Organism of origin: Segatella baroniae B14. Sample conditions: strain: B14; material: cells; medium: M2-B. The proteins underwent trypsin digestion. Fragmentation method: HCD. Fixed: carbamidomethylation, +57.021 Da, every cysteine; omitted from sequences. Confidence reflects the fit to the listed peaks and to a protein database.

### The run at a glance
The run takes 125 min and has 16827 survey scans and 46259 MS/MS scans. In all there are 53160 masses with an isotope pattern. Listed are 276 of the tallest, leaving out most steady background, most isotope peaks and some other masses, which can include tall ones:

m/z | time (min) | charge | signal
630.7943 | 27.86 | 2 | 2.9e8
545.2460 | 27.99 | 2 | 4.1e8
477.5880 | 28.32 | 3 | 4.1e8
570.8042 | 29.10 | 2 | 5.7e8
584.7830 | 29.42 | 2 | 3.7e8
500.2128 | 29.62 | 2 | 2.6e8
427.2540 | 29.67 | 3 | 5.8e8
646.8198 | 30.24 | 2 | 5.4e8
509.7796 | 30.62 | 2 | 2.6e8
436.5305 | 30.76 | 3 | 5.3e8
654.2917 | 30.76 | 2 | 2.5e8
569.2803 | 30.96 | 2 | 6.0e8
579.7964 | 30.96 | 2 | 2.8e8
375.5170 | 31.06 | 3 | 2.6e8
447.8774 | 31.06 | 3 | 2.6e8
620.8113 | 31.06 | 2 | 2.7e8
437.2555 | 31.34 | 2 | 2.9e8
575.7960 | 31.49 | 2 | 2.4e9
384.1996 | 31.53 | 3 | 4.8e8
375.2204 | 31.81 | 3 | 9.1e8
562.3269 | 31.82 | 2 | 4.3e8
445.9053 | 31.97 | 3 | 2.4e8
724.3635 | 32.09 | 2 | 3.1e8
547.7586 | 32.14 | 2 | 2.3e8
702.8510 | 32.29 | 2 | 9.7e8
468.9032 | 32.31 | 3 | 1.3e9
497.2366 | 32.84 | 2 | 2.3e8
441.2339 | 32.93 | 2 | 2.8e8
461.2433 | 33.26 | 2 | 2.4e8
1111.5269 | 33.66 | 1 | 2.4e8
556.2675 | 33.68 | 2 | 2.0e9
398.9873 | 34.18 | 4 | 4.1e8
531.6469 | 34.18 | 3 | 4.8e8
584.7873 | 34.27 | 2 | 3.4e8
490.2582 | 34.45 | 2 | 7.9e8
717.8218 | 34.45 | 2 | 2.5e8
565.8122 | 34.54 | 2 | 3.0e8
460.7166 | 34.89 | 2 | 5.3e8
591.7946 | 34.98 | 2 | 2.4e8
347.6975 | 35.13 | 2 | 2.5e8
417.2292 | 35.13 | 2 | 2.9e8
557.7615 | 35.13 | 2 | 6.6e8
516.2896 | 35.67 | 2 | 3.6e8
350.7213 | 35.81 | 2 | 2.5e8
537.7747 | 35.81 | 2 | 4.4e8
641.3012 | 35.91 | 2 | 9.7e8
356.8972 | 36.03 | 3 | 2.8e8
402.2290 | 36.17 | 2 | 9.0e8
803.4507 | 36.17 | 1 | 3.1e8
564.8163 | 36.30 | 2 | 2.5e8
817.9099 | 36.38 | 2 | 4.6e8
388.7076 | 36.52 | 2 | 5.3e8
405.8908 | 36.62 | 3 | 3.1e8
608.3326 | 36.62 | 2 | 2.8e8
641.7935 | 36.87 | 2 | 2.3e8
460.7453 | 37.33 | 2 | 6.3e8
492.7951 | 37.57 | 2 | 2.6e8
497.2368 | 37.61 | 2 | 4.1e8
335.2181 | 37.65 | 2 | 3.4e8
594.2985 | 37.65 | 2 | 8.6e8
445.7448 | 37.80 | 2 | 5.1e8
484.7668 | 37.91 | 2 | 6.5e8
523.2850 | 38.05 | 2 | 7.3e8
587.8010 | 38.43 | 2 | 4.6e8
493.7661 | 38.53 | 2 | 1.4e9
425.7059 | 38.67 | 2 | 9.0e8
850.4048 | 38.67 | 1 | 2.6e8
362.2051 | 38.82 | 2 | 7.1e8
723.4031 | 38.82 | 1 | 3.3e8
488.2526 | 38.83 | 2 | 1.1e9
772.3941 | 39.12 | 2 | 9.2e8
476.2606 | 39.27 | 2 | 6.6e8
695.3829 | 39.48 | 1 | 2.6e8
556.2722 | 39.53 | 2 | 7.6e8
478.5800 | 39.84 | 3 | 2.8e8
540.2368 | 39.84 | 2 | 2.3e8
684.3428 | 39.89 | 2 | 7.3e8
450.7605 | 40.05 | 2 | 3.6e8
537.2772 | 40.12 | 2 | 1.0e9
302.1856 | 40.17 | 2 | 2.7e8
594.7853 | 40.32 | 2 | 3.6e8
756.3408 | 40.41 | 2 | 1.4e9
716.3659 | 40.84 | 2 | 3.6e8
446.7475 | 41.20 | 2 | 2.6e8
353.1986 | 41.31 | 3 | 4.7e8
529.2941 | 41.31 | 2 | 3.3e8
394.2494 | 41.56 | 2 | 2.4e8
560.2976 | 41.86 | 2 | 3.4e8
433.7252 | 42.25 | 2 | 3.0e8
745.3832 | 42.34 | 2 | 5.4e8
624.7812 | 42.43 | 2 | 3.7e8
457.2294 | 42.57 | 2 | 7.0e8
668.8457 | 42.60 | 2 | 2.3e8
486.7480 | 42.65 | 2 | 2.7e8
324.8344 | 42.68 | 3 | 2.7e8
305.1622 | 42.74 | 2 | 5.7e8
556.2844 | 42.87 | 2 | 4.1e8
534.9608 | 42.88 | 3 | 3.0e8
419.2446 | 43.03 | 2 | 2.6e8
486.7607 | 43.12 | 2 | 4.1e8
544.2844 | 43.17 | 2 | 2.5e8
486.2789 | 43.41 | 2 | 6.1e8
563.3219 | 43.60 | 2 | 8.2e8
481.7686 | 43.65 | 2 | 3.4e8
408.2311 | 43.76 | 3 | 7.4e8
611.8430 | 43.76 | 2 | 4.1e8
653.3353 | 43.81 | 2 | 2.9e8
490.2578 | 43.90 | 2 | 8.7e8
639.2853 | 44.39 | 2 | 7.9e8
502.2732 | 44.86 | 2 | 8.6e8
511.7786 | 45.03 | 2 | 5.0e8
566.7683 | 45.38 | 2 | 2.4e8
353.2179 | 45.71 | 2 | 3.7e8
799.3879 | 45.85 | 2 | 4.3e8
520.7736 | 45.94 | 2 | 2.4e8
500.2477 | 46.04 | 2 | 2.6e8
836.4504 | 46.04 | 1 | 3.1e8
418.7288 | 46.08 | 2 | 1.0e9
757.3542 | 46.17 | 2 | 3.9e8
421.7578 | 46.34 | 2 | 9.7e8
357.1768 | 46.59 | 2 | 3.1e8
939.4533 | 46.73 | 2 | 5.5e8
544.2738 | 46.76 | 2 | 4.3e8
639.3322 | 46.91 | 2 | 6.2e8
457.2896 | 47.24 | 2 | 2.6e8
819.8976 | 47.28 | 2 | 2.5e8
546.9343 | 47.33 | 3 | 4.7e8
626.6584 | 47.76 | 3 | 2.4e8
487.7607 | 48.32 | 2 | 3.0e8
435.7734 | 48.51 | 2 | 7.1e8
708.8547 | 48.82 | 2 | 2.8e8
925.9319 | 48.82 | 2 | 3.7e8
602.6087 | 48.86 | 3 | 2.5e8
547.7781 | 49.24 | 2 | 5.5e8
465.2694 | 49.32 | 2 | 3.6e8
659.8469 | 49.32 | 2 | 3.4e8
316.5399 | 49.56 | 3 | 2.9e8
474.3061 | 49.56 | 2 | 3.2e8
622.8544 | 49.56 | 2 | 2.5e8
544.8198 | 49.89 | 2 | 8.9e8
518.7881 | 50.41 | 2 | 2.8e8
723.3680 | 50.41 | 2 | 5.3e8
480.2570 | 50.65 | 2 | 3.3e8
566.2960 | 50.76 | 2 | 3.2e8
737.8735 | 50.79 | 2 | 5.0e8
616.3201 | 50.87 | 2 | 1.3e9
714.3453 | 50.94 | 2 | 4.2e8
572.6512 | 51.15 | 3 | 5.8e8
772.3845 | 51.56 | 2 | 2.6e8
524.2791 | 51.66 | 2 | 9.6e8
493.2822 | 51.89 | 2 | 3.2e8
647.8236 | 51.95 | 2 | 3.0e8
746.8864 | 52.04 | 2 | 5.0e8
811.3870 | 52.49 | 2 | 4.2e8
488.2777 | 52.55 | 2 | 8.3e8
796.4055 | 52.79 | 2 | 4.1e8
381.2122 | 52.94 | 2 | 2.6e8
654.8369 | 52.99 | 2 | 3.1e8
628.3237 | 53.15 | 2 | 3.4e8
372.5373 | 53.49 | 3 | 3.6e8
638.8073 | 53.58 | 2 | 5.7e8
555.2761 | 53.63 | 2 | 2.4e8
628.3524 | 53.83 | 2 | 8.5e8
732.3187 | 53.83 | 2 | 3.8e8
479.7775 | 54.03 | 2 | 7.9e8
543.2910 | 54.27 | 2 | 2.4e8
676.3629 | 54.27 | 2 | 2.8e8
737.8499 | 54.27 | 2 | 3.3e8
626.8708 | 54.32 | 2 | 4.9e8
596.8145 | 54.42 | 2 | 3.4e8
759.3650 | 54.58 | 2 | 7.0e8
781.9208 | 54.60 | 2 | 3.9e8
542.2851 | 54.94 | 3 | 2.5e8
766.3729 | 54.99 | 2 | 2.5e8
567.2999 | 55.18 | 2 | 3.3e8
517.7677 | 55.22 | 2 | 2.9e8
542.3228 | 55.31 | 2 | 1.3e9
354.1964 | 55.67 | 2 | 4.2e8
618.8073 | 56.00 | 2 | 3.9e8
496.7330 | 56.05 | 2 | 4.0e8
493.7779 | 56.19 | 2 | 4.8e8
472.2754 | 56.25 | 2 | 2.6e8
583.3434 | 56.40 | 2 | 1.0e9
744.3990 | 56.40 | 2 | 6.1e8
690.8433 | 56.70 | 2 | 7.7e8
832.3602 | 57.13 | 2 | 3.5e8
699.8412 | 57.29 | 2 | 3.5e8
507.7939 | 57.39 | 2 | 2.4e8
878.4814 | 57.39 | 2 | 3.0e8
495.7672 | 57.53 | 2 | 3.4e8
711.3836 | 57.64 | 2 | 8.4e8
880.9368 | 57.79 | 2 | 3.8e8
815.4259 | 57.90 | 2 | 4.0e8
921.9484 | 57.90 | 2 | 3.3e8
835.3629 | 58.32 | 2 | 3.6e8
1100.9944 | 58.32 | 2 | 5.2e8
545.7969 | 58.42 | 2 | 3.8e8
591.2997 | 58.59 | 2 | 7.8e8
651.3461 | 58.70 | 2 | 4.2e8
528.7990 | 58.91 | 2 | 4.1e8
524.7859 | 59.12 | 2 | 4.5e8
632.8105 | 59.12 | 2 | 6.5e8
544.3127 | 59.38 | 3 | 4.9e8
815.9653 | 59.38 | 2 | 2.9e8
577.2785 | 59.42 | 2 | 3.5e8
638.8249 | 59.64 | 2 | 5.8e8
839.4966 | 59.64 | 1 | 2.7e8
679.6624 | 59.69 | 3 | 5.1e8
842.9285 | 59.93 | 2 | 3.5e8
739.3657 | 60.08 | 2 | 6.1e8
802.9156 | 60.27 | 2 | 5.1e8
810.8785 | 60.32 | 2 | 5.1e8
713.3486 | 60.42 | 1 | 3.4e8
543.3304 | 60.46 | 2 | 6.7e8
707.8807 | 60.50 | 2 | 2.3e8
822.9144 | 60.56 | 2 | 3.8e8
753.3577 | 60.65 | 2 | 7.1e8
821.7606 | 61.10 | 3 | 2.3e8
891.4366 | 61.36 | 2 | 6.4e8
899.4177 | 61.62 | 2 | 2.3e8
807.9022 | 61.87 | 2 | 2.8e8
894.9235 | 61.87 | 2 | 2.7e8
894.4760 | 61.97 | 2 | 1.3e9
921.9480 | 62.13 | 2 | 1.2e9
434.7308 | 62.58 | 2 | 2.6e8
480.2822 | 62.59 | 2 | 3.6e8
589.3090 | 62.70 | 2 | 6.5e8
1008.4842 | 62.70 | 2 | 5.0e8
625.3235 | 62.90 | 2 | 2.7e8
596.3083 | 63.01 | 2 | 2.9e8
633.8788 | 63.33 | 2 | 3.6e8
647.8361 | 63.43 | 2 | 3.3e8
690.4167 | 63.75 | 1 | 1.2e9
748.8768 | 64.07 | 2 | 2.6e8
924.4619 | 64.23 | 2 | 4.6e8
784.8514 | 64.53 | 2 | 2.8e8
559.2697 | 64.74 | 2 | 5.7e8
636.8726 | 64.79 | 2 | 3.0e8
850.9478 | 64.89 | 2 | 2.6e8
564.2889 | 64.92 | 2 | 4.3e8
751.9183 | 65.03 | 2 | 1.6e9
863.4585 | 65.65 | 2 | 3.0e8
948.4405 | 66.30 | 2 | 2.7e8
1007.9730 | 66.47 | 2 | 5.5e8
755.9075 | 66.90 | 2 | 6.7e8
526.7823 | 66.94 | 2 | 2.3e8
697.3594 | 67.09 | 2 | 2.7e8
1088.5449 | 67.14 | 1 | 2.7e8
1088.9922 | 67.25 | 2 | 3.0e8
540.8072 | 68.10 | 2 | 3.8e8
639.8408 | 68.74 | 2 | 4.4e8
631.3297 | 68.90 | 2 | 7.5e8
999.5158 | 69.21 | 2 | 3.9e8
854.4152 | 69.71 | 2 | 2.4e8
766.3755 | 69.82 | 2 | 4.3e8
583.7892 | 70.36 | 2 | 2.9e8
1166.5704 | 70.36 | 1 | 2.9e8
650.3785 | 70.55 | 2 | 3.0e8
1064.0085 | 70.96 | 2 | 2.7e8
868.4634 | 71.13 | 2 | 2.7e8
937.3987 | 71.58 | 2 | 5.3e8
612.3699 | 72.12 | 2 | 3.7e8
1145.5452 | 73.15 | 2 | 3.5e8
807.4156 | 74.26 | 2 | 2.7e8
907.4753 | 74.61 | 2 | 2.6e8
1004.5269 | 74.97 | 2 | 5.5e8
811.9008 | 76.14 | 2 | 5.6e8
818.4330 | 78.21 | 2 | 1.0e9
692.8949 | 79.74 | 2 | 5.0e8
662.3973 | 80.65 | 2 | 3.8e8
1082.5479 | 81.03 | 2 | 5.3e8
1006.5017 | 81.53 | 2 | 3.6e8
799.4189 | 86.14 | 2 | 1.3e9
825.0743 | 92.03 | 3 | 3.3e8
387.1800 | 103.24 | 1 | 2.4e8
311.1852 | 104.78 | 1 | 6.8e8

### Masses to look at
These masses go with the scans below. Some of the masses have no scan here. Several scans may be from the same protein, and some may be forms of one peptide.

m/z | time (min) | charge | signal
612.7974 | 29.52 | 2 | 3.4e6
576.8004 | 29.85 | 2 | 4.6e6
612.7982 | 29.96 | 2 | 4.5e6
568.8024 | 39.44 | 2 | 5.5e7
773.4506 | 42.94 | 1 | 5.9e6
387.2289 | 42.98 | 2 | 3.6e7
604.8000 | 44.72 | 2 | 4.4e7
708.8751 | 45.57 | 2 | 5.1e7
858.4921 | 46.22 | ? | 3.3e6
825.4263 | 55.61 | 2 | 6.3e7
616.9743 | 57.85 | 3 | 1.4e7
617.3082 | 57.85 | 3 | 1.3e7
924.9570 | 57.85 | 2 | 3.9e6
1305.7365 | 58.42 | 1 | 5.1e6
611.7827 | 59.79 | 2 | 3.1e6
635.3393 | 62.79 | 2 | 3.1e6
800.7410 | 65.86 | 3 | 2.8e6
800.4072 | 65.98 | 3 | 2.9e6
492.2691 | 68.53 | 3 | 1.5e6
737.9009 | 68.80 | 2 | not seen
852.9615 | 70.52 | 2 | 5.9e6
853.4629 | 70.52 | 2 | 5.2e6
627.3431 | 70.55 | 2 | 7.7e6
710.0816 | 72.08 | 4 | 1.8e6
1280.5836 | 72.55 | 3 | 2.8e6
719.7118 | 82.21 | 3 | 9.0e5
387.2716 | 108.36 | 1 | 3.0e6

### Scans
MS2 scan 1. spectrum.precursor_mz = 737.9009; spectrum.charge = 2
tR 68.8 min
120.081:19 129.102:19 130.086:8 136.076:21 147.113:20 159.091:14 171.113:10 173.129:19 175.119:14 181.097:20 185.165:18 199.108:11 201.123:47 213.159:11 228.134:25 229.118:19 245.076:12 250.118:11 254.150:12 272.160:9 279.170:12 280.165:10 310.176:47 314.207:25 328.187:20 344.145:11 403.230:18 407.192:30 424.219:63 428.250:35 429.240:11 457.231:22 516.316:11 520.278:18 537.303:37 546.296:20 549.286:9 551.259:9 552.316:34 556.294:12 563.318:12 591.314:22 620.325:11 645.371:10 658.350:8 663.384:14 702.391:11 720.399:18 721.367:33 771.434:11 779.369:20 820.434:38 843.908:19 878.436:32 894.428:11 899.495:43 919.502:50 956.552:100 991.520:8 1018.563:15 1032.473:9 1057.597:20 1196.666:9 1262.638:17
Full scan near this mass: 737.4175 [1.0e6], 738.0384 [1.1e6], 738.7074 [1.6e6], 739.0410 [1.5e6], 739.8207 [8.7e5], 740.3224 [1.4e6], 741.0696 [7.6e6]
Peak labels:
175.119 → y1
185.165 → a2
213.159 → b2
254.150 → internal-VTA-H2O
272.160 → internal-VTA
310.176 → b3-H2O
328.187 → b3
344.145 → internal-DEV
457.231 → b4
549.286 → y5
556.294 → b5
620.325 → y6
721.367 → y7
820.434 → y8
919.502 → y9
1018.563 → y10
1262.638 → y12
Likeliest peptide: VLDEVVVTAMGVSR [0.99]

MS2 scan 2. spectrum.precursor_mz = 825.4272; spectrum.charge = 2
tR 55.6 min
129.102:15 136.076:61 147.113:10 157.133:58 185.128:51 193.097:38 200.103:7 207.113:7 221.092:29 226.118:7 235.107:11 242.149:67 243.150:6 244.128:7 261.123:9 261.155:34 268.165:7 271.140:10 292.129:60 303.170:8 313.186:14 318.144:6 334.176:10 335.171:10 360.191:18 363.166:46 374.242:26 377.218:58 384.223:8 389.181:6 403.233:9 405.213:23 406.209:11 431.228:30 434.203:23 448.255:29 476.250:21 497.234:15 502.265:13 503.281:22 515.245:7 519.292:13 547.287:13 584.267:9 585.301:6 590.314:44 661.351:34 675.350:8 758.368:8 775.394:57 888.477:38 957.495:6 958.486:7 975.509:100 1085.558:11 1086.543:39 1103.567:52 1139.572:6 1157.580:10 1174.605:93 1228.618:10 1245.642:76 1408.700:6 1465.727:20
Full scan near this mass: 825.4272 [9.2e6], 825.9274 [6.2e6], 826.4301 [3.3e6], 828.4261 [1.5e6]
Peak labels:
129.102 → y1-H2O
136.076 → imm(Y)
147.113 → y1
157.133 → a2
185.128 → b2
193.097 → internal-GY-CO
200.103 → internal-AQ
207.113 → internal-YA-CO
221.092 → internal-GY
235.107 → internal-YA
242.149 → b3
243.150 → b3 iso1
244.128 → y2-NH3
261.155 → y2
271.140 → internal-AAQ
292.129 → internal-GYA
334.176 → internal-LGY
363.166 → internal-GYAA
374.242 → y3
377.218 → a4
405.213 → b4
434.203 → internal-YAAQ
448.255 → a5
476.250 → b5
503.281 → y4
519.292 → a6
547.287 → b6
590.314 → y5
661.351 → y6
675.350 → b7
758.368 → y7-NH3
775.394 → y7
888.477 → y8
957.495 → y9-H2O
958.486 → y9-NH3
975.509 → y9
1085.558 → y10-H2O
1086.543 → y10-NH3
1103.567 → y10
1157.580 → y11-NH3
1174.605 → y11
1228.618 → y12-NH3
1245.642 → y12
1408.700 → y13
1465.727 → y14
Likeliest peptide: ALGYAAQSLNASELNK [0.99]

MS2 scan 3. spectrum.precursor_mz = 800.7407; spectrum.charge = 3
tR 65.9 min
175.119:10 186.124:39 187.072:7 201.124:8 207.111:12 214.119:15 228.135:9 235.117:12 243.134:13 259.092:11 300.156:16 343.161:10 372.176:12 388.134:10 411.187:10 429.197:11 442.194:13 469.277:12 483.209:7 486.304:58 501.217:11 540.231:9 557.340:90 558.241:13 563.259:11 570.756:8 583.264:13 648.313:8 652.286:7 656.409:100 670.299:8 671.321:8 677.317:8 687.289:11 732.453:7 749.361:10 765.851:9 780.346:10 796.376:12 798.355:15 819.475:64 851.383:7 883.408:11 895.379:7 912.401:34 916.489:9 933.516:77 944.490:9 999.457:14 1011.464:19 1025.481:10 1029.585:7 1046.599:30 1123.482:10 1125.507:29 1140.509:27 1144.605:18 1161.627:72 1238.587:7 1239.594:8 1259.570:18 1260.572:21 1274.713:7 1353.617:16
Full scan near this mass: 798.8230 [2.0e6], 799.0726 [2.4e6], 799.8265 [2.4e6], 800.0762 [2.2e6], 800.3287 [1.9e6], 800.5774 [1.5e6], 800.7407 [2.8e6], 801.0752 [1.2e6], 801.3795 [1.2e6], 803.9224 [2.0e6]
Peak labels:
175.119 → y1
186.124 → a2
214.119 → b2
228.135 → internal-NI
235.117 → internal-PH
343.161 → internal-NID
469.277 → y4-NH3
486.304 → y4
557.340 → y5
563.259 → b11++
583.264 → internal-PHSGGF
656.409 → y6
677.317 → b13++
796.376 → b8
819.475 → y7
883.408 → b9
916.489 → y8-NH3
933.516 → y8
1011.464 → b10
1046.599 → y9
1125.507 → b11
1144.605 → y10-NH3
1161.627 → y10
1238.587 → b12
1239.594 → b12 iso1
1274.713 → y11
1353.617 → b13
Likeliest peptide: NVPHSGGFSQNIDLNYVAPITR picked at isotope +1 [0.99]

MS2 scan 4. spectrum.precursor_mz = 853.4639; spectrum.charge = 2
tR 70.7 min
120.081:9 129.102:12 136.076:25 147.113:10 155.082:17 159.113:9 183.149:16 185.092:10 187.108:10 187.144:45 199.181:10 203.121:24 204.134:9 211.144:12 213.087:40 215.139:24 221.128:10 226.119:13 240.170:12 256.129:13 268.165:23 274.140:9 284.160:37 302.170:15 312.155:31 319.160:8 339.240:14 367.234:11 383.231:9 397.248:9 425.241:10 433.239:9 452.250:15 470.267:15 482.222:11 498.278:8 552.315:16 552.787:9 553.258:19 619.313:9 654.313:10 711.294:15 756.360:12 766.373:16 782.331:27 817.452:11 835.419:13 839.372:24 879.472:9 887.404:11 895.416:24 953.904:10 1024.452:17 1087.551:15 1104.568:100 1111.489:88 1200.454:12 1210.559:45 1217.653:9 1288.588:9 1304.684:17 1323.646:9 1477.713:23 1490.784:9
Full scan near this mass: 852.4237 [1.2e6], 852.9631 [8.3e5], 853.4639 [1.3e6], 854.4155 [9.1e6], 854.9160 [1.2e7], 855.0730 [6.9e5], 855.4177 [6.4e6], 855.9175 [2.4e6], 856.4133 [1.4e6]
Peak labels:
129.102 → y1-H2O
136.076 → imm(Y)
147.113 → y1
187.144 → a2
215.139 → b2
256.129 → internal-SVS-H2O
274.140 → internal-SVS
284.160 → b3-H2O
302.170 → b3
383.231 → b4-H2O
552.315 → internal-PQINV
552.787 → y9++
553.258 → y4
766.373 → y6
1087.551 → y9-NH3
1104.568 → y9
1217.653 → y10
1304.684 → y11
1490.784 → y13
Likeliest peptide: TISVSLPQINVYENK picked at isotope +1 [0.99]

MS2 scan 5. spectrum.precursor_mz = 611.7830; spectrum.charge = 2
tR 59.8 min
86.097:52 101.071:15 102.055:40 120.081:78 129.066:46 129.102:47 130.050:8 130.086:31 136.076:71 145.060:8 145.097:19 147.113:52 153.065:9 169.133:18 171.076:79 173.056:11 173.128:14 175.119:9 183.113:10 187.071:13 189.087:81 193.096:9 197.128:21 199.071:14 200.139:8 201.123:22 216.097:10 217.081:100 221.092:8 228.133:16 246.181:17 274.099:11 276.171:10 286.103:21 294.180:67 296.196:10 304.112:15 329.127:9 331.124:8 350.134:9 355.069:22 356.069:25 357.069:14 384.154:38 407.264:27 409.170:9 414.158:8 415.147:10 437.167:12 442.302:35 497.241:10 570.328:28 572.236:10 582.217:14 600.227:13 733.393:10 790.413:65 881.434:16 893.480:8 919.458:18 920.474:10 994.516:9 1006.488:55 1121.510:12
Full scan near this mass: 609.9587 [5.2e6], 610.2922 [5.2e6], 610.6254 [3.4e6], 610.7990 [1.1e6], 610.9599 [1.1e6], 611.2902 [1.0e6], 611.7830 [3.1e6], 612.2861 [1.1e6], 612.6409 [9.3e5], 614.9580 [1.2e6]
Peak labels:
86.097 → imm(L/I)
102.055 → imm(E)
120.081 → imm(F)
129.102 → y1-H2O
130.086 → y1-NH3
136.076 → imm(Y)
147.113 → y1
187.071 → internal-EG
189.087 → a2
193.096 → internal-GY-CO
199.071 → b2-H2O
217.081 → b2
221.092 → internal-GY
276.171 → y2-H2O
286.103 → b3-H2O
294.180 → y2
304.112 → b3
350.134 → internal-EGY
384.154 → internal-GYY
407.264 → y3
415.147 → b4-H2O
437.167 → internal-SEGY
497.241 → internal-GYYI
570.328 → y4
733.393 → y5
790.413 → y6
919.458 → y7
1006.488 → y8
1121.510 → y9
Likeliest peptide: TDSEGYYIFK [0.99]

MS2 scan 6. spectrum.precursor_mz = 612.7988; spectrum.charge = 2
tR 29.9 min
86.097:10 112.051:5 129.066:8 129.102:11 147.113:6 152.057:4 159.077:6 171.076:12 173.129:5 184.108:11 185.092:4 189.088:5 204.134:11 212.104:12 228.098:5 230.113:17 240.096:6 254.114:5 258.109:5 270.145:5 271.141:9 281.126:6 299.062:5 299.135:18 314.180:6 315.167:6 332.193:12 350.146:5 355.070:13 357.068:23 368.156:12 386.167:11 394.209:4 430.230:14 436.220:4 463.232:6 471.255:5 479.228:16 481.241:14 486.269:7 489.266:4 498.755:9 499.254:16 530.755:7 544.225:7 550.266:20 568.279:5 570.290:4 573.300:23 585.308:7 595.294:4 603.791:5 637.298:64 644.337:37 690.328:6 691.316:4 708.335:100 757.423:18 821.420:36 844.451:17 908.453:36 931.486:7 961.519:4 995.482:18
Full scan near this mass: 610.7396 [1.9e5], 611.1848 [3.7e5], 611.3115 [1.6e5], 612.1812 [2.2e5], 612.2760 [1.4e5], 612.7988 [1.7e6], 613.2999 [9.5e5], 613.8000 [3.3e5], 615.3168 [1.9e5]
Peak labels:
86.097 → imm(L/I)
129.066 → b2
129.102 → y1-H2O
147.113 → y1
159.077 → internal-GT
171.076 → internal-TS-H2O
189.088 → internal-TS
204.134 → y2
212.104 → b3-H2O
230.113 → b3
299.135 → b4-H2O
314.180 → y3-H2O
315.167 → y3-NH3
332.193 → y3
386.167 → b5-H2O
479.228 → y4
486.269 → y5-CH4SO
499.254 → b6-H2O
550.266 → y5
568.279 → y12-H2O++
570.290 → b7-H2O
573.300 → y6-CH4SO
603.791 → precursor-H2O++
637.298 → y6
644.337 → y7-CH4SO
690.328 → y7-H2O
708.335 → y7
757.423 → y8-CH4SO
821.420 → y8
844.451 → y9-CH4SO
908.453 → y9
931.486 → y10-CH4SO
995.482 → y10
Likeliest peptide: AGTSSLASAM[+15.9949]QGK [0.99]

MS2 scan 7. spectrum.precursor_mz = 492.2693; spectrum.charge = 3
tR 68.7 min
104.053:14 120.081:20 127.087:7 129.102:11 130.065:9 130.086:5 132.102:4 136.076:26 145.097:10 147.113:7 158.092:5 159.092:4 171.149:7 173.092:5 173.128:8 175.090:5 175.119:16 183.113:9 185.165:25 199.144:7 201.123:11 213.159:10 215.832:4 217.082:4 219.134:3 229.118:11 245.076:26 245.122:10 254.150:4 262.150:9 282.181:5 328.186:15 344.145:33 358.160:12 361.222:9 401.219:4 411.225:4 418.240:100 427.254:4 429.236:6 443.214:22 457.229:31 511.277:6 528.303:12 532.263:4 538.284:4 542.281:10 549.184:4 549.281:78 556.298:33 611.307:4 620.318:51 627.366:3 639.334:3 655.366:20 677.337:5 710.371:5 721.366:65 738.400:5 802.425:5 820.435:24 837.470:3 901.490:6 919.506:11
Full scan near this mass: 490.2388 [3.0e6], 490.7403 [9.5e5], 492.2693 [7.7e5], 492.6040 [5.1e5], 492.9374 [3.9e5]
The same neutral mass as scan 1, at another charge and at about the same time. The peaks in common include scan 1's b4, b5, y1, y5, y6, y7, y8 and y9.
Peak labels:
104.053 → imm(M)
145.097 → internal-TA-CO
158.092 → y1-NH3
171.149 → internal-VV-CO
173.092 → internal-TA
173.128 → internal-VT-CO
175.119 → y1
183.113 → internal-VT-H2O
185.165 → a2
199.144 → internal-VV
201.123 → internal-VT
213.159 → b2
217.082 → internal-DE-CO
229.118 → internal-LD
245.076 → internal-DE
245.122 → y2-NH3
262.150 → y2
328.186 → b3
344.145 → internal-DEV
358.160 → internal-LDE
361.222 → y3
401.219 → y4-NH3
418.240 → y4
427.254 → internal-EVVV
429.236 → a4
443.214 → internal-DEVV
457.229 → b4
528.303 → a5
538.284 → b5-H2O
549.281 → y5
556.298 → b5
620.318 → y6
627.366 → a6
655.366 → b6
721.366 → y7
802.425 → y8-H2O
820.435 → y8
837.470 → b8-H2O
901.490 → y9-H2O
919.506 → y9
Likeliest peptide: VLDEVVVTAMGVSR [0.99]

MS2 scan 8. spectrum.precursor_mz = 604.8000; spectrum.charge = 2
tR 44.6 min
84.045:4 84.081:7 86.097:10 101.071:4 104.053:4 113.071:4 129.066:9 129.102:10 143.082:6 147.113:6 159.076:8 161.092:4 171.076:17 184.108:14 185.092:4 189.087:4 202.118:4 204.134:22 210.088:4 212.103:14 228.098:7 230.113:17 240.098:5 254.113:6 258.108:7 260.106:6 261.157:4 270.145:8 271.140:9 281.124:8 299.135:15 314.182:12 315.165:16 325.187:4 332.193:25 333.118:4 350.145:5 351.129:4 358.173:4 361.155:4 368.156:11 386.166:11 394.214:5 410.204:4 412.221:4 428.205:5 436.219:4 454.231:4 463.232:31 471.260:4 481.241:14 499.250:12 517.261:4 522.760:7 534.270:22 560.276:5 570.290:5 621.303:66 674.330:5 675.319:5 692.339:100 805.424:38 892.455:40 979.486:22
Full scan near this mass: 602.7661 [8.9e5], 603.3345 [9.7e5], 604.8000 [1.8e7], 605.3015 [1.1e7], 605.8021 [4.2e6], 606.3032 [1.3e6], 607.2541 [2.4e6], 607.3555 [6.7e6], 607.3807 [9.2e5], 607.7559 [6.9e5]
Relative to scan 6, the neutral mass is about 16.00 Da lighter. The peaks in common include that scan's b2, b3, y1, y2 and y3. Moved by the same mass: scan 6's y4 to 463.232, y5 to 534.270, y6 to 621.303, y7 to 692.339, y8 to 805.424.
Peak labels:
84.045 → imm(Q-NH3)
84.081 → imm(K-NH3)
86.097 → imm(L/I)
101.071 → a2
104.053 → imm(M)
129.066 → b2
129.102 → y1-H2O
147.113 → y1
159.076 → internal-GT
161.092 → internal-TS-CO
171.076 → internal-TS-H2O
189.087 → internal-TS
202.118 → a3
204.134 → y2
212.103 → b3-H2O
230.113 → b3
260.106 → internal-MQ
299.135 → b4-H2O
314.182 → y3-H2O
315.165 → y3-NH3
332.193 → y3
361.155 → internal-ASAM
386.166 → b5-H2O
394.214 → y8-H2O++
463.232 → y4
481.241 → y10-H2O++
499.250 → b6-H2O
517.261 → b6
534.270 → y5
560.276 → y12-H2O++
570.290 → b7-H2O
621.303 → y6
674.330 → y7-H2O
692.339 → y7
805.424 → y8
892.455 → y9
979.486 → y10
Likeliest peptide: AGTSSLASAMQGK [0.99]

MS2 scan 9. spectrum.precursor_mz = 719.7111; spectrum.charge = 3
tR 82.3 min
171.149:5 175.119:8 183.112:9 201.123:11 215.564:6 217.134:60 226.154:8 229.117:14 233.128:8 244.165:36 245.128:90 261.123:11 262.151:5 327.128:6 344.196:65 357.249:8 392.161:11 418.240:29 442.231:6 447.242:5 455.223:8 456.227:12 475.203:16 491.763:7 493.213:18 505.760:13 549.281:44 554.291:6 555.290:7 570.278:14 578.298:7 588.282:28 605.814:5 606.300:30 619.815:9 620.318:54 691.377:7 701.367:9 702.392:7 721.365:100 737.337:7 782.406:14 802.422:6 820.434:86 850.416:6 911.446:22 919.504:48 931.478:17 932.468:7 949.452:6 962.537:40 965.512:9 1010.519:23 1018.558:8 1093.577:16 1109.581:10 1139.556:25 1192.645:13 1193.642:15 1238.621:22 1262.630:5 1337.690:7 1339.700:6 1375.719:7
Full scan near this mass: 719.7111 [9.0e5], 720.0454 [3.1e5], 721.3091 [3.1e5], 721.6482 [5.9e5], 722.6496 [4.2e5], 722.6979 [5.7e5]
Relative to scan 1, this peptide measures about 682.32 Da heavier. Shared peaks include that scan's y1, y5, y6, y7, y8, y9, y10 and y12. Shifted by that mass: scan 1's b3 to 1010.519 (b9 here), b4 to 1139.556 (b10 here), b5 to 1238.621 (b11 here).
Peak labels:
175.119 → y1
201.123 → a2
229.117 → b2
245.128 → y2-NH3
262.151 → y2
327.128 → internal-PDN
344.196 → y3-NH3
418.240 → y4
455.223 → internal-PDNK
505.760 → b9++
549.281 → y5
554.291 → internal-PDNKV
570.278 → b10++
619.815 → b11++
620.318 → y6
721.365 → y7
782.406 → b7
802.422 → y8-H2O
820.434 → y8
919.504 → y9
1010.519 → b9
1018.558 → y10
1139.556 → b10
1238.621 → b11
1262.630 → y12
1337.690 → b12
1375.719 → y13
Likeliest peptide: LDPDNKVLDEVVVTAMGVSR [0.99]

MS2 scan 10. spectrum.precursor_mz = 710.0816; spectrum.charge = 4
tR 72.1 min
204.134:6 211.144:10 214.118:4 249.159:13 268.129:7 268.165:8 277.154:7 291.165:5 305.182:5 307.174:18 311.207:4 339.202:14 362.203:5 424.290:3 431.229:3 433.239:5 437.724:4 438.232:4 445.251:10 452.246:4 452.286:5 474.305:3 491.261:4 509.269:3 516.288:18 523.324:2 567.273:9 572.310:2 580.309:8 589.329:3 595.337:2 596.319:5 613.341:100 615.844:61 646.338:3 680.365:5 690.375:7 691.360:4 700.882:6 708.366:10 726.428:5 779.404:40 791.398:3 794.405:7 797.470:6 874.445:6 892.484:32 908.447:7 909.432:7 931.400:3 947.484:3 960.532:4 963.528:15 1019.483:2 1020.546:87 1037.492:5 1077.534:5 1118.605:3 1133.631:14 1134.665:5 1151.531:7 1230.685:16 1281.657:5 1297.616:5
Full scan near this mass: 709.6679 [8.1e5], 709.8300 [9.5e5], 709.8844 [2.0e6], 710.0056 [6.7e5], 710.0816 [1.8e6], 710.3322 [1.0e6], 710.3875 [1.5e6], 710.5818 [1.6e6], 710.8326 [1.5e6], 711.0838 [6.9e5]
Peak labels: no ion series assigned
Likeliest peptide: unidentified
Part of the spectrum fits: STPIGAIAQFAASGK [z=2] - y2 204.134, y3 291.165, y4 362.203, y5 433.239, y6 580.309, y7 708.366, y8 779.404, y9 892.484, y10 963.528, y11 1020.546, y12 1133.631, y13 1230.685

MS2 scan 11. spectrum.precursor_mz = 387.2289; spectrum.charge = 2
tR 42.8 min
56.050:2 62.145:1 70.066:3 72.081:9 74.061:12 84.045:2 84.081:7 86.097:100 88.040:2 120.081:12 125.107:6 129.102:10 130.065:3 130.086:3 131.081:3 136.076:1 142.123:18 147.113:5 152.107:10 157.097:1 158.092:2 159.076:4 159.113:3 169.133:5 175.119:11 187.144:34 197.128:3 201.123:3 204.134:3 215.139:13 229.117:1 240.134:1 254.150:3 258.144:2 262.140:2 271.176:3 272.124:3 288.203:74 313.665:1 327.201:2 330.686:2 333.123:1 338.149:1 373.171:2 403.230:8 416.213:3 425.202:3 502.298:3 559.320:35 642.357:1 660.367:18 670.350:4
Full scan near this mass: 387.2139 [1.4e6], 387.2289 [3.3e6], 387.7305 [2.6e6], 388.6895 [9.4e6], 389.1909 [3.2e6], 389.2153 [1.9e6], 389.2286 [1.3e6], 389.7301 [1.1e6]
Peak labels:
72.081 → imm(V)
74.061 → imm(T)
86.097 → imm(L/I)
88.040 → imm(D)
129.102 → internal-GV-CO
131.081 → internal-TG-CO
157.097 → internal-GV
158.092 → y1-NH3
159.076 → internal-TG
175.119 → y1
187.144 → a2
197.128 → b2-H2O
201.123 → internal-DI-CO
215.139 → b2
229.117 → internal-DI
240.134 → internal-TGV-H2O
254.150 → b3-H2O
258.144 → internal-TGV
271.176 → y2-NH3
272.124 → internal-GVD
288.203 → y2
330.686 → y6++
373.171 → internal-TGVD
403.230 → y3
502.298 → y4
559.320 → y5
642.357 → y6-H2O
660.367 → y6
Likeliest peptide: LTGVDIR [0.99]

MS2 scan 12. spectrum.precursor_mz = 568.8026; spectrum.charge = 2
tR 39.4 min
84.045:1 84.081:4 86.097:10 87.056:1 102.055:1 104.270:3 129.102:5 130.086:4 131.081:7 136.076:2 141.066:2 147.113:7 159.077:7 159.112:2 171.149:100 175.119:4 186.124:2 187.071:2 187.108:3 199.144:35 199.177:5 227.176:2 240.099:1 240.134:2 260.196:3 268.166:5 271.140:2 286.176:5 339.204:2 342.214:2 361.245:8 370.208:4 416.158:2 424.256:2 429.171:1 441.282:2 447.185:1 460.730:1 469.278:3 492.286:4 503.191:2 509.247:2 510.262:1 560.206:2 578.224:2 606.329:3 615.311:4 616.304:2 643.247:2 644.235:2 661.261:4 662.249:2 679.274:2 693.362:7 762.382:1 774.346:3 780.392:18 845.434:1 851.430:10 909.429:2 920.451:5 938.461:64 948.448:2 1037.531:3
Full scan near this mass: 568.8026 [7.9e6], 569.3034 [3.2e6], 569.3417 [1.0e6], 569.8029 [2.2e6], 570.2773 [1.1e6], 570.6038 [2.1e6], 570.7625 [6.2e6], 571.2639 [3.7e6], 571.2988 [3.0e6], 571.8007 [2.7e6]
Peak labels:
84.081 → imm(K-NH3)
86.097 → imm(L/I)
87.056 → imm(N)
129.102 → y1-H2O
130.086 → y1-NH3
131.081 → internal-SA-CO
141.066 → internal-SA-H2O
147.113 → y1
159.077 → internal-SA
159.112 → internal-VS-CO
171.149 → a2
187.108 → internal-VS
199.144 → b2
260.196 → y2
268.166 → b3-H2O
286.176 → b3
339.204 → b4-H2O
361.245 → y3
460.730 → y9-H2O++
492.286 → y4
510.262 → y10-H2O++
606.329 → y5
693.362 → y6
762.382 → y7-H2O
780.392 → y7
851.430 → y8
920.451 → y9-H2O
938.461 → y9
1037.531 → y10
Likeliest peptide: VVSASSNMTIK [0.99]

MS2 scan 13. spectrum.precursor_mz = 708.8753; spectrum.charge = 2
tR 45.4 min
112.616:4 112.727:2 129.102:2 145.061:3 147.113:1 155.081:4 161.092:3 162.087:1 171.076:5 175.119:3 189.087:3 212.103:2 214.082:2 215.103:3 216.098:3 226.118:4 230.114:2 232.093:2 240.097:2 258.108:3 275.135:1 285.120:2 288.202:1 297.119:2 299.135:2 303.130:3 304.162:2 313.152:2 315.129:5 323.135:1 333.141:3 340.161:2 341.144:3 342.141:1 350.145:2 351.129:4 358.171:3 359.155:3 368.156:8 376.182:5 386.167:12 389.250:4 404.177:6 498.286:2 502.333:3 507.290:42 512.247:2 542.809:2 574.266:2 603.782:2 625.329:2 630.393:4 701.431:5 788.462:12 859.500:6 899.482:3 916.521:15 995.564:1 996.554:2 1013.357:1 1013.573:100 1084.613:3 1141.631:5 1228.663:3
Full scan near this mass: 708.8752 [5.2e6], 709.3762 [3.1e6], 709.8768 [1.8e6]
Peak labels:
145.061 → internal-SG
155.081 → internal-PG
161.092 → a2
171.076 → b2-H2O
175.119 → y1
189.087 → b2
212.103 → internal-ASA-H2O
214.082 → internal-SSG-H2O
216.098 → internal-SGA
226.118 → internal-GAP
230.114 → internal-ASA
232.093 → internal-SSG
258.108 → b3-H2O
288.202 → y2
303.130 → internal-SSGA
313.152 → internal-SGAP
315.129 → b4-H2O
333.141 → b4
358.171 → internal-ASAQ
376.182 → a5
386.167 → b5-H2O
389.250 → y3
404.177 → b5
498.286 → y10-H2O++
502.333 → y4
507.290 → y10++
512.247 → internal-PGASAQ
542.809 → y11++
630.393 → y5
701.431 → y6
788.462 → y7
859.500 → y8
916.521 → y9
995.564 → y10-H2O
996.554 → y10-NH3
1013.573 → y10
1084.613 → y11
1141.631 → y12
1228.663 → y13
Likeliest peptide: TSSGAPGASAQITIR [0.99]

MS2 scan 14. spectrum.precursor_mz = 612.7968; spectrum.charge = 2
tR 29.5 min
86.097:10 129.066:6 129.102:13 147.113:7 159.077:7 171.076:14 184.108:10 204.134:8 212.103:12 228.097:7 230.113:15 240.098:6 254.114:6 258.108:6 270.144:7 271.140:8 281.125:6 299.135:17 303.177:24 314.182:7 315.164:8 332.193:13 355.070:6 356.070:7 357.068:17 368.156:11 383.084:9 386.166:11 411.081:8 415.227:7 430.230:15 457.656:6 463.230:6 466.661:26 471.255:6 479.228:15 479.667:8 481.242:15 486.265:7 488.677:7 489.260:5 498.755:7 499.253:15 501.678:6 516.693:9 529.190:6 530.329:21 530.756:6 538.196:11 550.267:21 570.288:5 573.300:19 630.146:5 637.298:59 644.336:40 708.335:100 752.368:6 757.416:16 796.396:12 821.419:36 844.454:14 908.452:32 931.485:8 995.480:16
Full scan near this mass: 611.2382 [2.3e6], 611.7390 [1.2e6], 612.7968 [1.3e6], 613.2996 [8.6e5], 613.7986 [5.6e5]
The same precursor as scan 6 and at about the same time. The peaks in common include that scan's y3, y4, y5, y6, y7, y8, y9 and y10.
Peak labels:
86.097 → imm(L/I)
129.066 → b2
129.102 → y1-H2O
147.113 → y1
159.077 → internal-GT
204.134 → y2
212.103 → b3-H2O
230.113 → b3
299.135 → b4-H2O
314.182 → y3-H2O
315.164 → y3-NH3
332.193 → y3
386.166 → b5-H2O
415.227 → y4-CH4SO
479.228 → y4
486.265 → y5-CH4SO
499.253 → b6-H2O
550.267 → y5
570.288 → b7-H2O
573.300 → y6-CH4SO
637.298 → y6
644.336 → y7-CH4SO
708.335 → y7
757.416 → y8-CH4SO
821.419 → y8
844.454 → y9-CH4SO
908.452 → y9
931.485 → y10-CH4SO
995.480 → y10
Likeliest peptide: AGTSSLASAM[+15.9949]QGK [0.99]

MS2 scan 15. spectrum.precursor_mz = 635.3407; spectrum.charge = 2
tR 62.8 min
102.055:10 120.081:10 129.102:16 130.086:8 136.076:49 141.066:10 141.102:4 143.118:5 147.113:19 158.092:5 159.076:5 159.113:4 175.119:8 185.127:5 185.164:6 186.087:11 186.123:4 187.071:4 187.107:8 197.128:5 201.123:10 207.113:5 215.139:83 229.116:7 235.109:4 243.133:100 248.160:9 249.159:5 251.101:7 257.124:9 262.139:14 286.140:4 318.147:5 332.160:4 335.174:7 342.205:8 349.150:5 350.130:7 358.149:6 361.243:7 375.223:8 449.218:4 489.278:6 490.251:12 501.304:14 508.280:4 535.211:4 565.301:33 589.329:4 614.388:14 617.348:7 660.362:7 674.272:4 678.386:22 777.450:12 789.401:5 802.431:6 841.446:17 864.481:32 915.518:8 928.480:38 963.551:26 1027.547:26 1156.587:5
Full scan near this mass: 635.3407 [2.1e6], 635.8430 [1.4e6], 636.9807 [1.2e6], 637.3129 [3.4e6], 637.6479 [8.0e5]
Peak labels:
102.055 → imm(E)
129.102 → y1-H2O
130.086 → y1-NH3
136.076 → imm(Y)
147.113 → y1
159.113 → internal-VS-CO
187.107 → internal-VS
201.123 → internal-EV-CO
215.139 → a2
229.116 → internal-EV
243.133 → b2
248.160 → y2
251.101 → internal-SY
318.147 → internal-LGM[+15.9949]
342.205 → b3
361.243 → y3
501.304 → y5-CH4SO
508.280 → y4
565.301 → y5
614.388 → y6-CH4SO
678.386 → y6
777.450 → y7-CH4SO
841.446 → y7
864.481 → y8-CH4SO
928.480 → y8
963.551 → y9-CH4SO
1027.547 → y9
1156.587 → y10
Likeliest peptide: LEVSYLGM[+15.9949]ITK [0.99]
Probably mixed in: NAAVLAQDLIDK [z=2] - b2 186.087, b3 257.124, y2 262.139, y3 375.223, y7 802.431, y8 915.518

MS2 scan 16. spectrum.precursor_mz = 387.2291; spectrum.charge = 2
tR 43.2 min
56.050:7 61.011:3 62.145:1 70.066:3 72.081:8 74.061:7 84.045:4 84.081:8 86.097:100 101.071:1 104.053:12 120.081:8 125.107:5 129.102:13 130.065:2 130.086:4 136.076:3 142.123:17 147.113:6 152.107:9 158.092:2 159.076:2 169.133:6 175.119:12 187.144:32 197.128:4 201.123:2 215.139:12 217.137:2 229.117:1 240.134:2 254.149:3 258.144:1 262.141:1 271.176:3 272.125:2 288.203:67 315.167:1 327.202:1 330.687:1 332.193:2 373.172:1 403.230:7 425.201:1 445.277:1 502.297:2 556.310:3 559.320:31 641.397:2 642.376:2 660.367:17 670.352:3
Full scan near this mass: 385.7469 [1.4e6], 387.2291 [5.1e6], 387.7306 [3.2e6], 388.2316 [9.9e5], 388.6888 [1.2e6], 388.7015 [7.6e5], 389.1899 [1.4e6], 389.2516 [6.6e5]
Same precursor as scan 11 and at about the same time. Shared peaks include scan 11's b2, y1, y2, y3, y4, y5, y6 and y6++.
Peak labels:
72.081 → imm(V)
74.061 → imm(T)
86.097 → imm(L/I)
158.092 → y1-NH3
159.076 → internal-TG
175.119 → y1
187.144 → a2
197.128 → b2-H2O
201.123 → internal-DI-CO
215.139 → b2
229.117 → internal-DI
240.134 → internal-TGV-H2O
254.149 → b3-H2O
258.144 → internal-TGV
271.176 → y2-NH3
272.125 → internal-GVD
288.203 → y2
330.687 → y6++
373.172 → internal-TGVD
403.230 → y3
502.297 → y4
559.320 → y5
660.367 → y6
Likeliest peptide: LTGVDIR [0.99]

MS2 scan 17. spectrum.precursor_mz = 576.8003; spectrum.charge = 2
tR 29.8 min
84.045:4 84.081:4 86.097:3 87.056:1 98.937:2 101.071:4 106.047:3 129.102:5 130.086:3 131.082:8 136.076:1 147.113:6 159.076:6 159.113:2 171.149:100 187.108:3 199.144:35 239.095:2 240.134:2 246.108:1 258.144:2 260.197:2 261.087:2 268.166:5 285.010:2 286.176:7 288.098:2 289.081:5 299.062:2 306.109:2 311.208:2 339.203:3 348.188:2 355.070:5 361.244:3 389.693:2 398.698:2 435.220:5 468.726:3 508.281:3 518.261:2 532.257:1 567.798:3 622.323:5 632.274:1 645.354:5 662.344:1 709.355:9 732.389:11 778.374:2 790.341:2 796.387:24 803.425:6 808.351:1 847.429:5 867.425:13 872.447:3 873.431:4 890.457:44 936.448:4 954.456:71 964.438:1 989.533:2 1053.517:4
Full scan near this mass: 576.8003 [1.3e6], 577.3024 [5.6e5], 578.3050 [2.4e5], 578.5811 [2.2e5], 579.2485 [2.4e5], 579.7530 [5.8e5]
Relative to scan 12, this peptide measures about 16.00 Da heavier. Shared peaks include that scan's b2, b3, y1, y2 and y3. Shifted by that mass: that scan's y4 to 508.281, y5 to 622.323, y6 to 709.355, y7 to 796.387, y8 to 867.425.
Peak labels:
84.081 → imm(K-NH3)
86.097 → imm(L/I)
87.056 → imm(N)
129.102 → y1-H2O
130.086 → y1-NH3
131.082 → internal-SA-CO
147.113 → y1
159.076 → internal-SA
159.113 → internal-VS-CO
171.149 → a2
187.108 → internal-VS
199.144 → b2
240.134 → internal-VSA-H2O
246.108 → internal-SAS
258.144 → internal-VSA
260.197 → y2
268.166 → b3-H2O
286.176 → b3
339.203 → b4-H2O
361.244 → y3
389.693 → y7-H2O++
398.698 → y7++
468.726 → y9-H2O++
508.281 → y4
518.261 → y10-H2O++
567.798 → precursor-H2O++
622.323 → y5
645.354 → y6-CH4SO
709.355 → y6
732.389 → y7-CH4SO
778.374 → y7-H2O
796.387 → y7
803.425 → y8-CH4SO
867.425 → y8
890.457 → y9-CH4SO
936.448 → y9-H2O
954.456 → y9
989.533 → y10-CH4SO
1053.517 → y10
Likeliest peptide: VVSASSNM[+15.9949]TIK [0.99]

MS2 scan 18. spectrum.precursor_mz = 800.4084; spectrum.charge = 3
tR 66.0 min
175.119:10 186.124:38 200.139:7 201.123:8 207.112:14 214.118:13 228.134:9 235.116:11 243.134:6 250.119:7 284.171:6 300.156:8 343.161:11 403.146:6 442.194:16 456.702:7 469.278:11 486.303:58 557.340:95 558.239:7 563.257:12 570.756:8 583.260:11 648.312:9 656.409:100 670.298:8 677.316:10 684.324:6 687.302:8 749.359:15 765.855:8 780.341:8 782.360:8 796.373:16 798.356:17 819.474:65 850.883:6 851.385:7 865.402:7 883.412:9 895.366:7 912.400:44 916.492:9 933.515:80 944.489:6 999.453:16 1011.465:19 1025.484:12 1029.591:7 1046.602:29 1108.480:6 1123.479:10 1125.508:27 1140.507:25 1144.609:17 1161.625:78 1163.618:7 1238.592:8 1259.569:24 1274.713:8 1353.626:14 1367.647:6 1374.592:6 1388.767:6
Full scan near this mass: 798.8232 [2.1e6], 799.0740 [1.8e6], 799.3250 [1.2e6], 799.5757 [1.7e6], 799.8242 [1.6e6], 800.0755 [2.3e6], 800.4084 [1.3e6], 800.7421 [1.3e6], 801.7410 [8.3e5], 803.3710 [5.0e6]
Peak labels:
175.119 → y1
186.124 → a2
200.139 → internal-NI-CO
214.118 → b2
228.134 → internal-NI
343.161 → internal-NID
469.278 → y4-NH3
486.303 → y4
557.340 → y5
563.257 → b11++
583.260 → internal-PHSGGF
656.409 → y6
677.316 → b13++
782.360 → b15-NH3++
796.373 → b8
819.474 → y7
865.402 → b9-H2O
883.412 → b9
916.492 → y8-NH3
933.515 → y8
1011.465 → b10
1046.602 → y9
1108.480 → b11-NH3
1125.508 → b11
1144.609 → y10-NH3
1161.625 → y10
1238.592 → b12
1274.713 → y11
1353.626 → b13
Likeliest peptide: NVPHSGGFSQNIDLNYVAPITR [0.99]

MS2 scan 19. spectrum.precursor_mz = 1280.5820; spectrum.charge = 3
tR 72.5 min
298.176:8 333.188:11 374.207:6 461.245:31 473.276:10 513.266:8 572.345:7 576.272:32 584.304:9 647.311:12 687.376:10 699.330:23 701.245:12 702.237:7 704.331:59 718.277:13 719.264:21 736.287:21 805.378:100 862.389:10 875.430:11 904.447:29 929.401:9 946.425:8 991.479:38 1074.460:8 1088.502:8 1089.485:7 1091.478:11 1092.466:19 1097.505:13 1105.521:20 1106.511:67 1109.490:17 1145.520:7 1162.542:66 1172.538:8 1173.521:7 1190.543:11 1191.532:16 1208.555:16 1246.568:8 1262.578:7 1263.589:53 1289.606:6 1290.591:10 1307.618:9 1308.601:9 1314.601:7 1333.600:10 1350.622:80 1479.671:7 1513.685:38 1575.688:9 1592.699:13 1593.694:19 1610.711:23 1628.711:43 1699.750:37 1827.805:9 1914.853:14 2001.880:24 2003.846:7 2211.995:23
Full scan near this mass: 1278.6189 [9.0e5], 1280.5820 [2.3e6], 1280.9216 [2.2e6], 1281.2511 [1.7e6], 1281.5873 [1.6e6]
Peak labels:
298.176 → internal-PIS
333.188 → y3
374.207 → internal-PLY
461.245 → y4
473.276 → internal-PLYV
513.266 → internal-PISSQ
572.345 → internal-PLYVV
576.272 → y5
584.304 → internal-PISSQA
647.311 → y6
704.331 → y7
718.277 → b7-H2O
719.264 → b7-NH3
736.287 → b7
805.378 → y8
904.447 → y9
929.401 → b9-NH3
946.425 → b9
991.479 → y10
1088.502 → y11-NH3
1091.478 → b10-H2O
1092.466 → b10-NH3
1097.505 → y22-H2O++
1105.521 → y11
1106.511 → y22++
1109.490 → b10
1145.520 → y12-NH3
1162.542 → y12
1190.543 → b11-H2O
1191.532 → b11-NH3
1208.555 → b11
1246.568 → y13-NH3
1263.589 → y13
1289.606 → b12-H2O
1290.591 → b12-NH3
1307.618 → b12
1333.600 → y14-NH3
1350.622 → y14
1479.671 → b14
1513.685 → y15
1610.711 → y16-H2O
1628.711 → y16
1699.750 → y17
1827.805 → y18
1914.853 → y19
2001.880 → y20
2211.995 → y22
Likeliest peptide: SFDGNNTPLYVVDGM[+15.9949]PISSQADYSTGNSVTGADQASR picked at isotope +2 [0.95]

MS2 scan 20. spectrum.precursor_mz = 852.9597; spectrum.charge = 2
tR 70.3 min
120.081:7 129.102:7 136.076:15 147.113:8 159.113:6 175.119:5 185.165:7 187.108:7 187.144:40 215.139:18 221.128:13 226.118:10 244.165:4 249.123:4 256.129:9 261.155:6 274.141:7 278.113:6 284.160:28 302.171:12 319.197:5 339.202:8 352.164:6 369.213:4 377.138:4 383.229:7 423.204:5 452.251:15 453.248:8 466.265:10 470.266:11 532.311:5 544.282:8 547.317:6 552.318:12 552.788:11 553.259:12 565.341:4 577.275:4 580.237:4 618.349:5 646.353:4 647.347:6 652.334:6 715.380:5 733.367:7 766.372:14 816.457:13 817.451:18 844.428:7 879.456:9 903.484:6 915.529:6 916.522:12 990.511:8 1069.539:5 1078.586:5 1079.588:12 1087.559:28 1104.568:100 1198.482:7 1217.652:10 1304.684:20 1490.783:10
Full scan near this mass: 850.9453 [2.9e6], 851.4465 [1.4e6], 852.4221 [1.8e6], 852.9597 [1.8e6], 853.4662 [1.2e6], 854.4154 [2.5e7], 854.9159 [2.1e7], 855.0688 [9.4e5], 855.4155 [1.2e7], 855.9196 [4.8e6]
Peak labels:
129.102 → y1-H2O
136.076 → imm(Y)
147.113 → y1
159.113 → internal-SV-CO
187.108 → internal-SV
187.144 → a2
215.139 → b2
226.118 → internal-PQ
256.129 → internal-SVS-H2O
261.155 → y2
274.141 → internal-SVS
284.160 → b3-H2O
302.171 → b3
339.202 → internal-LPQ
383.229 → b4-H2O
453.248 → internal-PQIN
552.318 → internal-PQINV
552.788 → y9++
553.259 → y4
652.334 → y5
715.380 → internal-PQINVY
766.372 → y6
879.456 → y7
1104.568 → y9
1217.652 → y10
1304.684 → y11
1490.783 → y13
Likeliest peptide: TISVSLPQINVYENK [0.99]
Probably mixed in: TFDNFYVGINGGVATK [z=2] - b2 249.123, y3 319.197, y6 532.311, y7 646.353, y9 816.457, y10 915.529, y11 1078.586

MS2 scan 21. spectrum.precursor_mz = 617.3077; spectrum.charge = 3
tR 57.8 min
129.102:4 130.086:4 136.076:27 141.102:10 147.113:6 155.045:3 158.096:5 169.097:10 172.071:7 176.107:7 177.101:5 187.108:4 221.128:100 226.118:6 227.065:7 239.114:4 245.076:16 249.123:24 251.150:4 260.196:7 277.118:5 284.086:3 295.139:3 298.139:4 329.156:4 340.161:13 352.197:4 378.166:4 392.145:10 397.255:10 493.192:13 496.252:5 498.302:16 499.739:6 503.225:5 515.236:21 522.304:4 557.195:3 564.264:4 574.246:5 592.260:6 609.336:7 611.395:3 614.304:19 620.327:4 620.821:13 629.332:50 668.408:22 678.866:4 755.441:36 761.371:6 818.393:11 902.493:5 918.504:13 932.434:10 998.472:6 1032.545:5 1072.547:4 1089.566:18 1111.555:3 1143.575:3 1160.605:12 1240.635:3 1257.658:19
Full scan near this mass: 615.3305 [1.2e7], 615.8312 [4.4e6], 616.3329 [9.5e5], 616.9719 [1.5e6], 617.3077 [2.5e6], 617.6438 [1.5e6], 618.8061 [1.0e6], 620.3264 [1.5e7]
Peak labels:
129.102 → y1-H2O
130.086 → y1-NH3
136.076 → imm(Y)
141.102 → internal-PA-CO
147.113 → y1
169.097 → internal-PA
172.071 → internal-GN
221.128 → a2
226.118 → internal-PAG
227.065 → internal-ED-H2O
239.114 → internal-TH
245.076 → internal-ED
249.123 → b2
251.150 → internal-HI
260.196 → y2
277.118 → internal-FE
340.161 → internal-PAGN
352.197 → internal-ITH
378.166 → b3
392.145 → internal-FED
397.255 → y3
493.192 → b4
498.302 → y4
503.225 → internal-PAGNY
564.264 → a5
574.246 → b5-H2O
592.260 → b5
620.327 → y12-H2O++
620.821 → y12-NH3++
629.332 → y12++
668.408 → y6
678.866 → y13++
755.441 → y7
918.504 → y8
1032.545 → y9
1072.547 → y10-NH3
1089.566 → y10
1143.575 → y11-NH3
1160.605 → y11
1240.635 → y12-NH3
1257.658 → y12
Likeliest peptide: TFEDVPAGNYSGITHIK picked at isotope +1 [0.99]

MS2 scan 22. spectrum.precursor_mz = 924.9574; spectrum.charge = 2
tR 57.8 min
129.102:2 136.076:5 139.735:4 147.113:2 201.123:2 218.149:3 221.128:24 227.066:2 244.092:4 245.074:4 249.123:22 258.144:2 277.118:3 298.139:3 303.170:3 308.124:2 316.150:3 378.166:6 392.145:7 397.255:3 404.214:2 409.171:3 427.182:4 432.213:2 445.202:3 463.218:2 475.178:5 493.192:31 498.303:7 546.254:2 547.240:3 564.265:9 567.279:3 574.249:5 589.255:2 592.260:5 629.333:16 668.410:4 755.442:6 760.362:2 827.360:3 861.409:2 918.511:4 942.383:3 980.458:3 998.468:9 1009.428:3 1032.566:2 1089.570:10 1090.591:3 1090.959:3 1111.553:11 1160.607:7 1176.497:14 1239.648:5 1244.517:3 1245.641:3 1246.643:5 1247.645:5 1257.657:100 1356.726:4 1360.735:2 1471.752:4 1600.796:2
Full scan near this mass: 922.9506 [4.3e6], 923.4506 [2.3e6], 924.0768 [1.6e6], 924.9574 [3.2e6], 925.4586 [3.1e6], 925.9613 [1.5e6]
Peak labels:
129.102 → y1-H2O
136.076 → imm(Y)
147.113 → y1
221.128 → a2
249.123 → b2
258.144 → internal-SGI
277.118 → internal-FE
308.124 → internal-YSG
378.166 → b3
392.145 → internal-FED
397.255 → y3
475.178 → b4-H2O
493.192 → b4
498.303 → y4
564.265 → a5
574.249 → b5-H2O
592.260 → b5
629.333 → y12++
668.410 → y6
755.442 → y7
918.511 → y8
1089.570 → y10
1160.607 → y11
1239.648 → y12-H2O
1257.657 → y12
1356.726 → y13
1471.752 → y14
1600.796 → y15
Likeliest peptide: TFEDVPAGNYSGITHIK [0.99]

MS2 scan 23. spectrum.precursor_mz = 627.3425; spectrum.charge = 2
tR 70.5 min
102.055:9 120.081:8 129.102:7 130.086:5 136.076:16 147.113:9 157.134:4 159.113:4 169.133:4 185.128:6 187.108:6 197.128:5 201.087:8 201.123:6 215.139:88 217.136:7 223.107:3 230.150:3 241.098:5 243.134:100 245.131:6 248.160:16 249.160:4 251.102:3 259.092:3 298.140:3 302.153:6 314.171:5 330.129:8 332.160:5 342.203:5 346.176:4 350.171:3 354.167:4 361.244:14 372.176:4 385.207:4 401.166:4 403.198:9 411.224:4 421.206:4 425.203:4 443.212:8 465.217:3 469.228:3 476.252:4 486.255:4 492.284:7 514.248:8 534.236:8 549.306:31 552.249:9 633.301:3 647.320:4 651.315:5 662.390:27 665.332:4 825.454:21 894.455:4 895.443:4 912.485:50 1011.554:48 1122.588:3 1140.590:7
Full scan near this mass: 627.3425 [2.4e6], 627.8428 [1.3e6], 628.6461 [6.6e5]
Compared with scan 15, this peptide measures about 16.00 Da lighter. Recurring here: that scan's b2, b3, y1, y2 and y3. Shifted by that mass: scan 15's y4 to 492.284, y5 to 549.306, y6 to 662.390, y7 to 825.454, y8 to 912.485.
Peak labels:
102.055 → imm(E)
129.102 → y1-H2O
130.086 → y1-NH3
136.076 → imm(Y)
147.113 → y1
159.113 → internal-VS-CO
187.108 → internal-VS
215.139 → a2
217.136 → internal-MI-CO
223.107 → internal-SY-CO
230.150 → y2-H2O
243.134 → b2
245.131 → internal-MI
248.160 → y2
251.102 → internal-SY
302.153 → internal-LGM
332.160 → internal-VSY-H2O
342.203 → b3
346.176 → internal-MIT
350.171 → internal-VSY
361.244 → y3
403.198 → internal-GMIT
411.224 → b4-H2O
421.206 → internal-SYLG
465.217 → internal-YLGM
492.284 → y4
549.306 → y5
662.390 → y6
825.454 → y7
912.485 → y8
1011.554 → y9
1122.588 → y10-H2O
1140.590 → y10
Likeliest peptide: LEVSYLGMITK [0.99]

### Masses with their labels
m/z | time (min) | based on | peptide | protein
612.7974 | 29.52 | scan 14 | AGTSSLASAM[+15.9949]QGK | Putative membrane protein (D8DUB4)
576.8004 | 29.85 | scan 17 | VVSASSNM[+15.9949]TIK | Putative membrane protein (D8DUB4)
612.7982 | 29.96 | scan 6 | AGTSSLASAM[+15.9949]QGK | Putative membrane protein (D8DUB4)
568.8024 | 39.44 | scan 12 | VVSASSNMTIK | Putative membrane protein (D8DUB4)
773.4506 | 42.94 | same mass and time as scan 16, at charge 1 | LTGVDIR | Putative membrane protein (D8DUB4)
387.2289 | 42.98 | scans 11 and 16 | LTGVDIR | Putative membrane protein (D8DUB4)
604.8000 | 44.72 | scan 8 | AGTSSLASAMQGK | Putative membrane protein (D8DUB4)
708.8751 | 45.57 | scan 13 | TSSGAPGASAQITIR | Putative membrane protein (D8DUB4)
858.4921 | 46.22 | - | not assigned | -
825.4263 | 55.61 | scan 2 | ALGYAAQSLNASELNK | Putative membrane protein (D8DUB4)
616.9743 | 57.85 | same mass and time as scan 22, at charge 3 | TFEDVPAGNYSGITHIK | Uncharacterized protein (D8DZI3)
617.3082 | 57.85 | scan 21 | TFEDVPAGNYSGITHIK picked at isotope +1 | Uncharacterized protein (D8DZI3)
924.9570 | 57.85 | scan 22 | TFEDVPAGNYSGITHIK | Uncharacterized protein (D8DZI3)
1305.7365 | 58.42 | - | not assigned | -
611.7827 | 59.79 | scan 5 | TDSEGYYIFK | Uncharacterized protein (D8DZI3)
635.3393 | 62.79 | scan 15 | LEVSYLGM[+15.9949]ITK | Putative membrane protein (D8DUB4)
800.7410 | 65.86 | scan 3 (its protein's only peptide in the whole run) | NVPHSGGFSQNIDLNYVAPITR picked at isotope +1 | Uncharacterized protein (D8DZC8) (rests on one peptide)
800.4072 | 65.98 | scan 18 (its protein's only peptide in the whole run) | NVPHSGGFSQNIDLNYVAPITR | Uncharacterized protein (D8DZC8) (rests on one peptide)
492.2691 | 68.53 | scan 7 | VLDEVVVTAMGVSR | Putative membrane protein (D8DUB4)
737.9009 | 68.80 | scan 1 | VLDEVVVTAMGVSR | Putative membrane protein (D8DUB4)
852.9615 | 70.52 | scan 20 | TISVSLPQINVYENK | Uncharacterized protein (D8DZI3)
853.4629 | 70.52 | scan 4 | TISVSLPQINVYENK picked at isotope +1 | Uncharacterized protein (D8DZI3)
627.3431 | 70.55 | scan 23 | LEVSYLGMITK | Putative membrane protein (D8DUB4)
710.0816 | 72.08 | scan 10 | not assigned | -
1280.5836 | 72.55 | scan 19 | SFDGNNTPLYVVDGM[+15.9949]PISSQADYSTGNSVTGADQASR picked at isotope +2 | Putative membrane protein (D8DUB4)
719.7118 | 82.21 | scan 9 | LDPDNKVLDEVVVTAMGVSR | Putative membrane protein (D8DUB4)
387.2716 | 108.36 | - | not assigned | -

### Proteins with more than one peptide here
- Scans 1, 2, 6, 7, 8, 9, 11, 12, 13, 14, 15, 16, 17, 19 and 23: 9 peptides of Putative membrane protein (PBR_2390, D8DUB4, Segatella baroniae). These scans cover residues 70-111, 115-165 and 169-205 of its 1053 residues.
- Scans 4, 5, 20, 21 and 22: 3 peptides of Uncharacterized protein (PBR_2807, D8DZI3, Segatella baroniae). These scans cover residues 25-39, 67-83 and 94-103 of its 151 residues.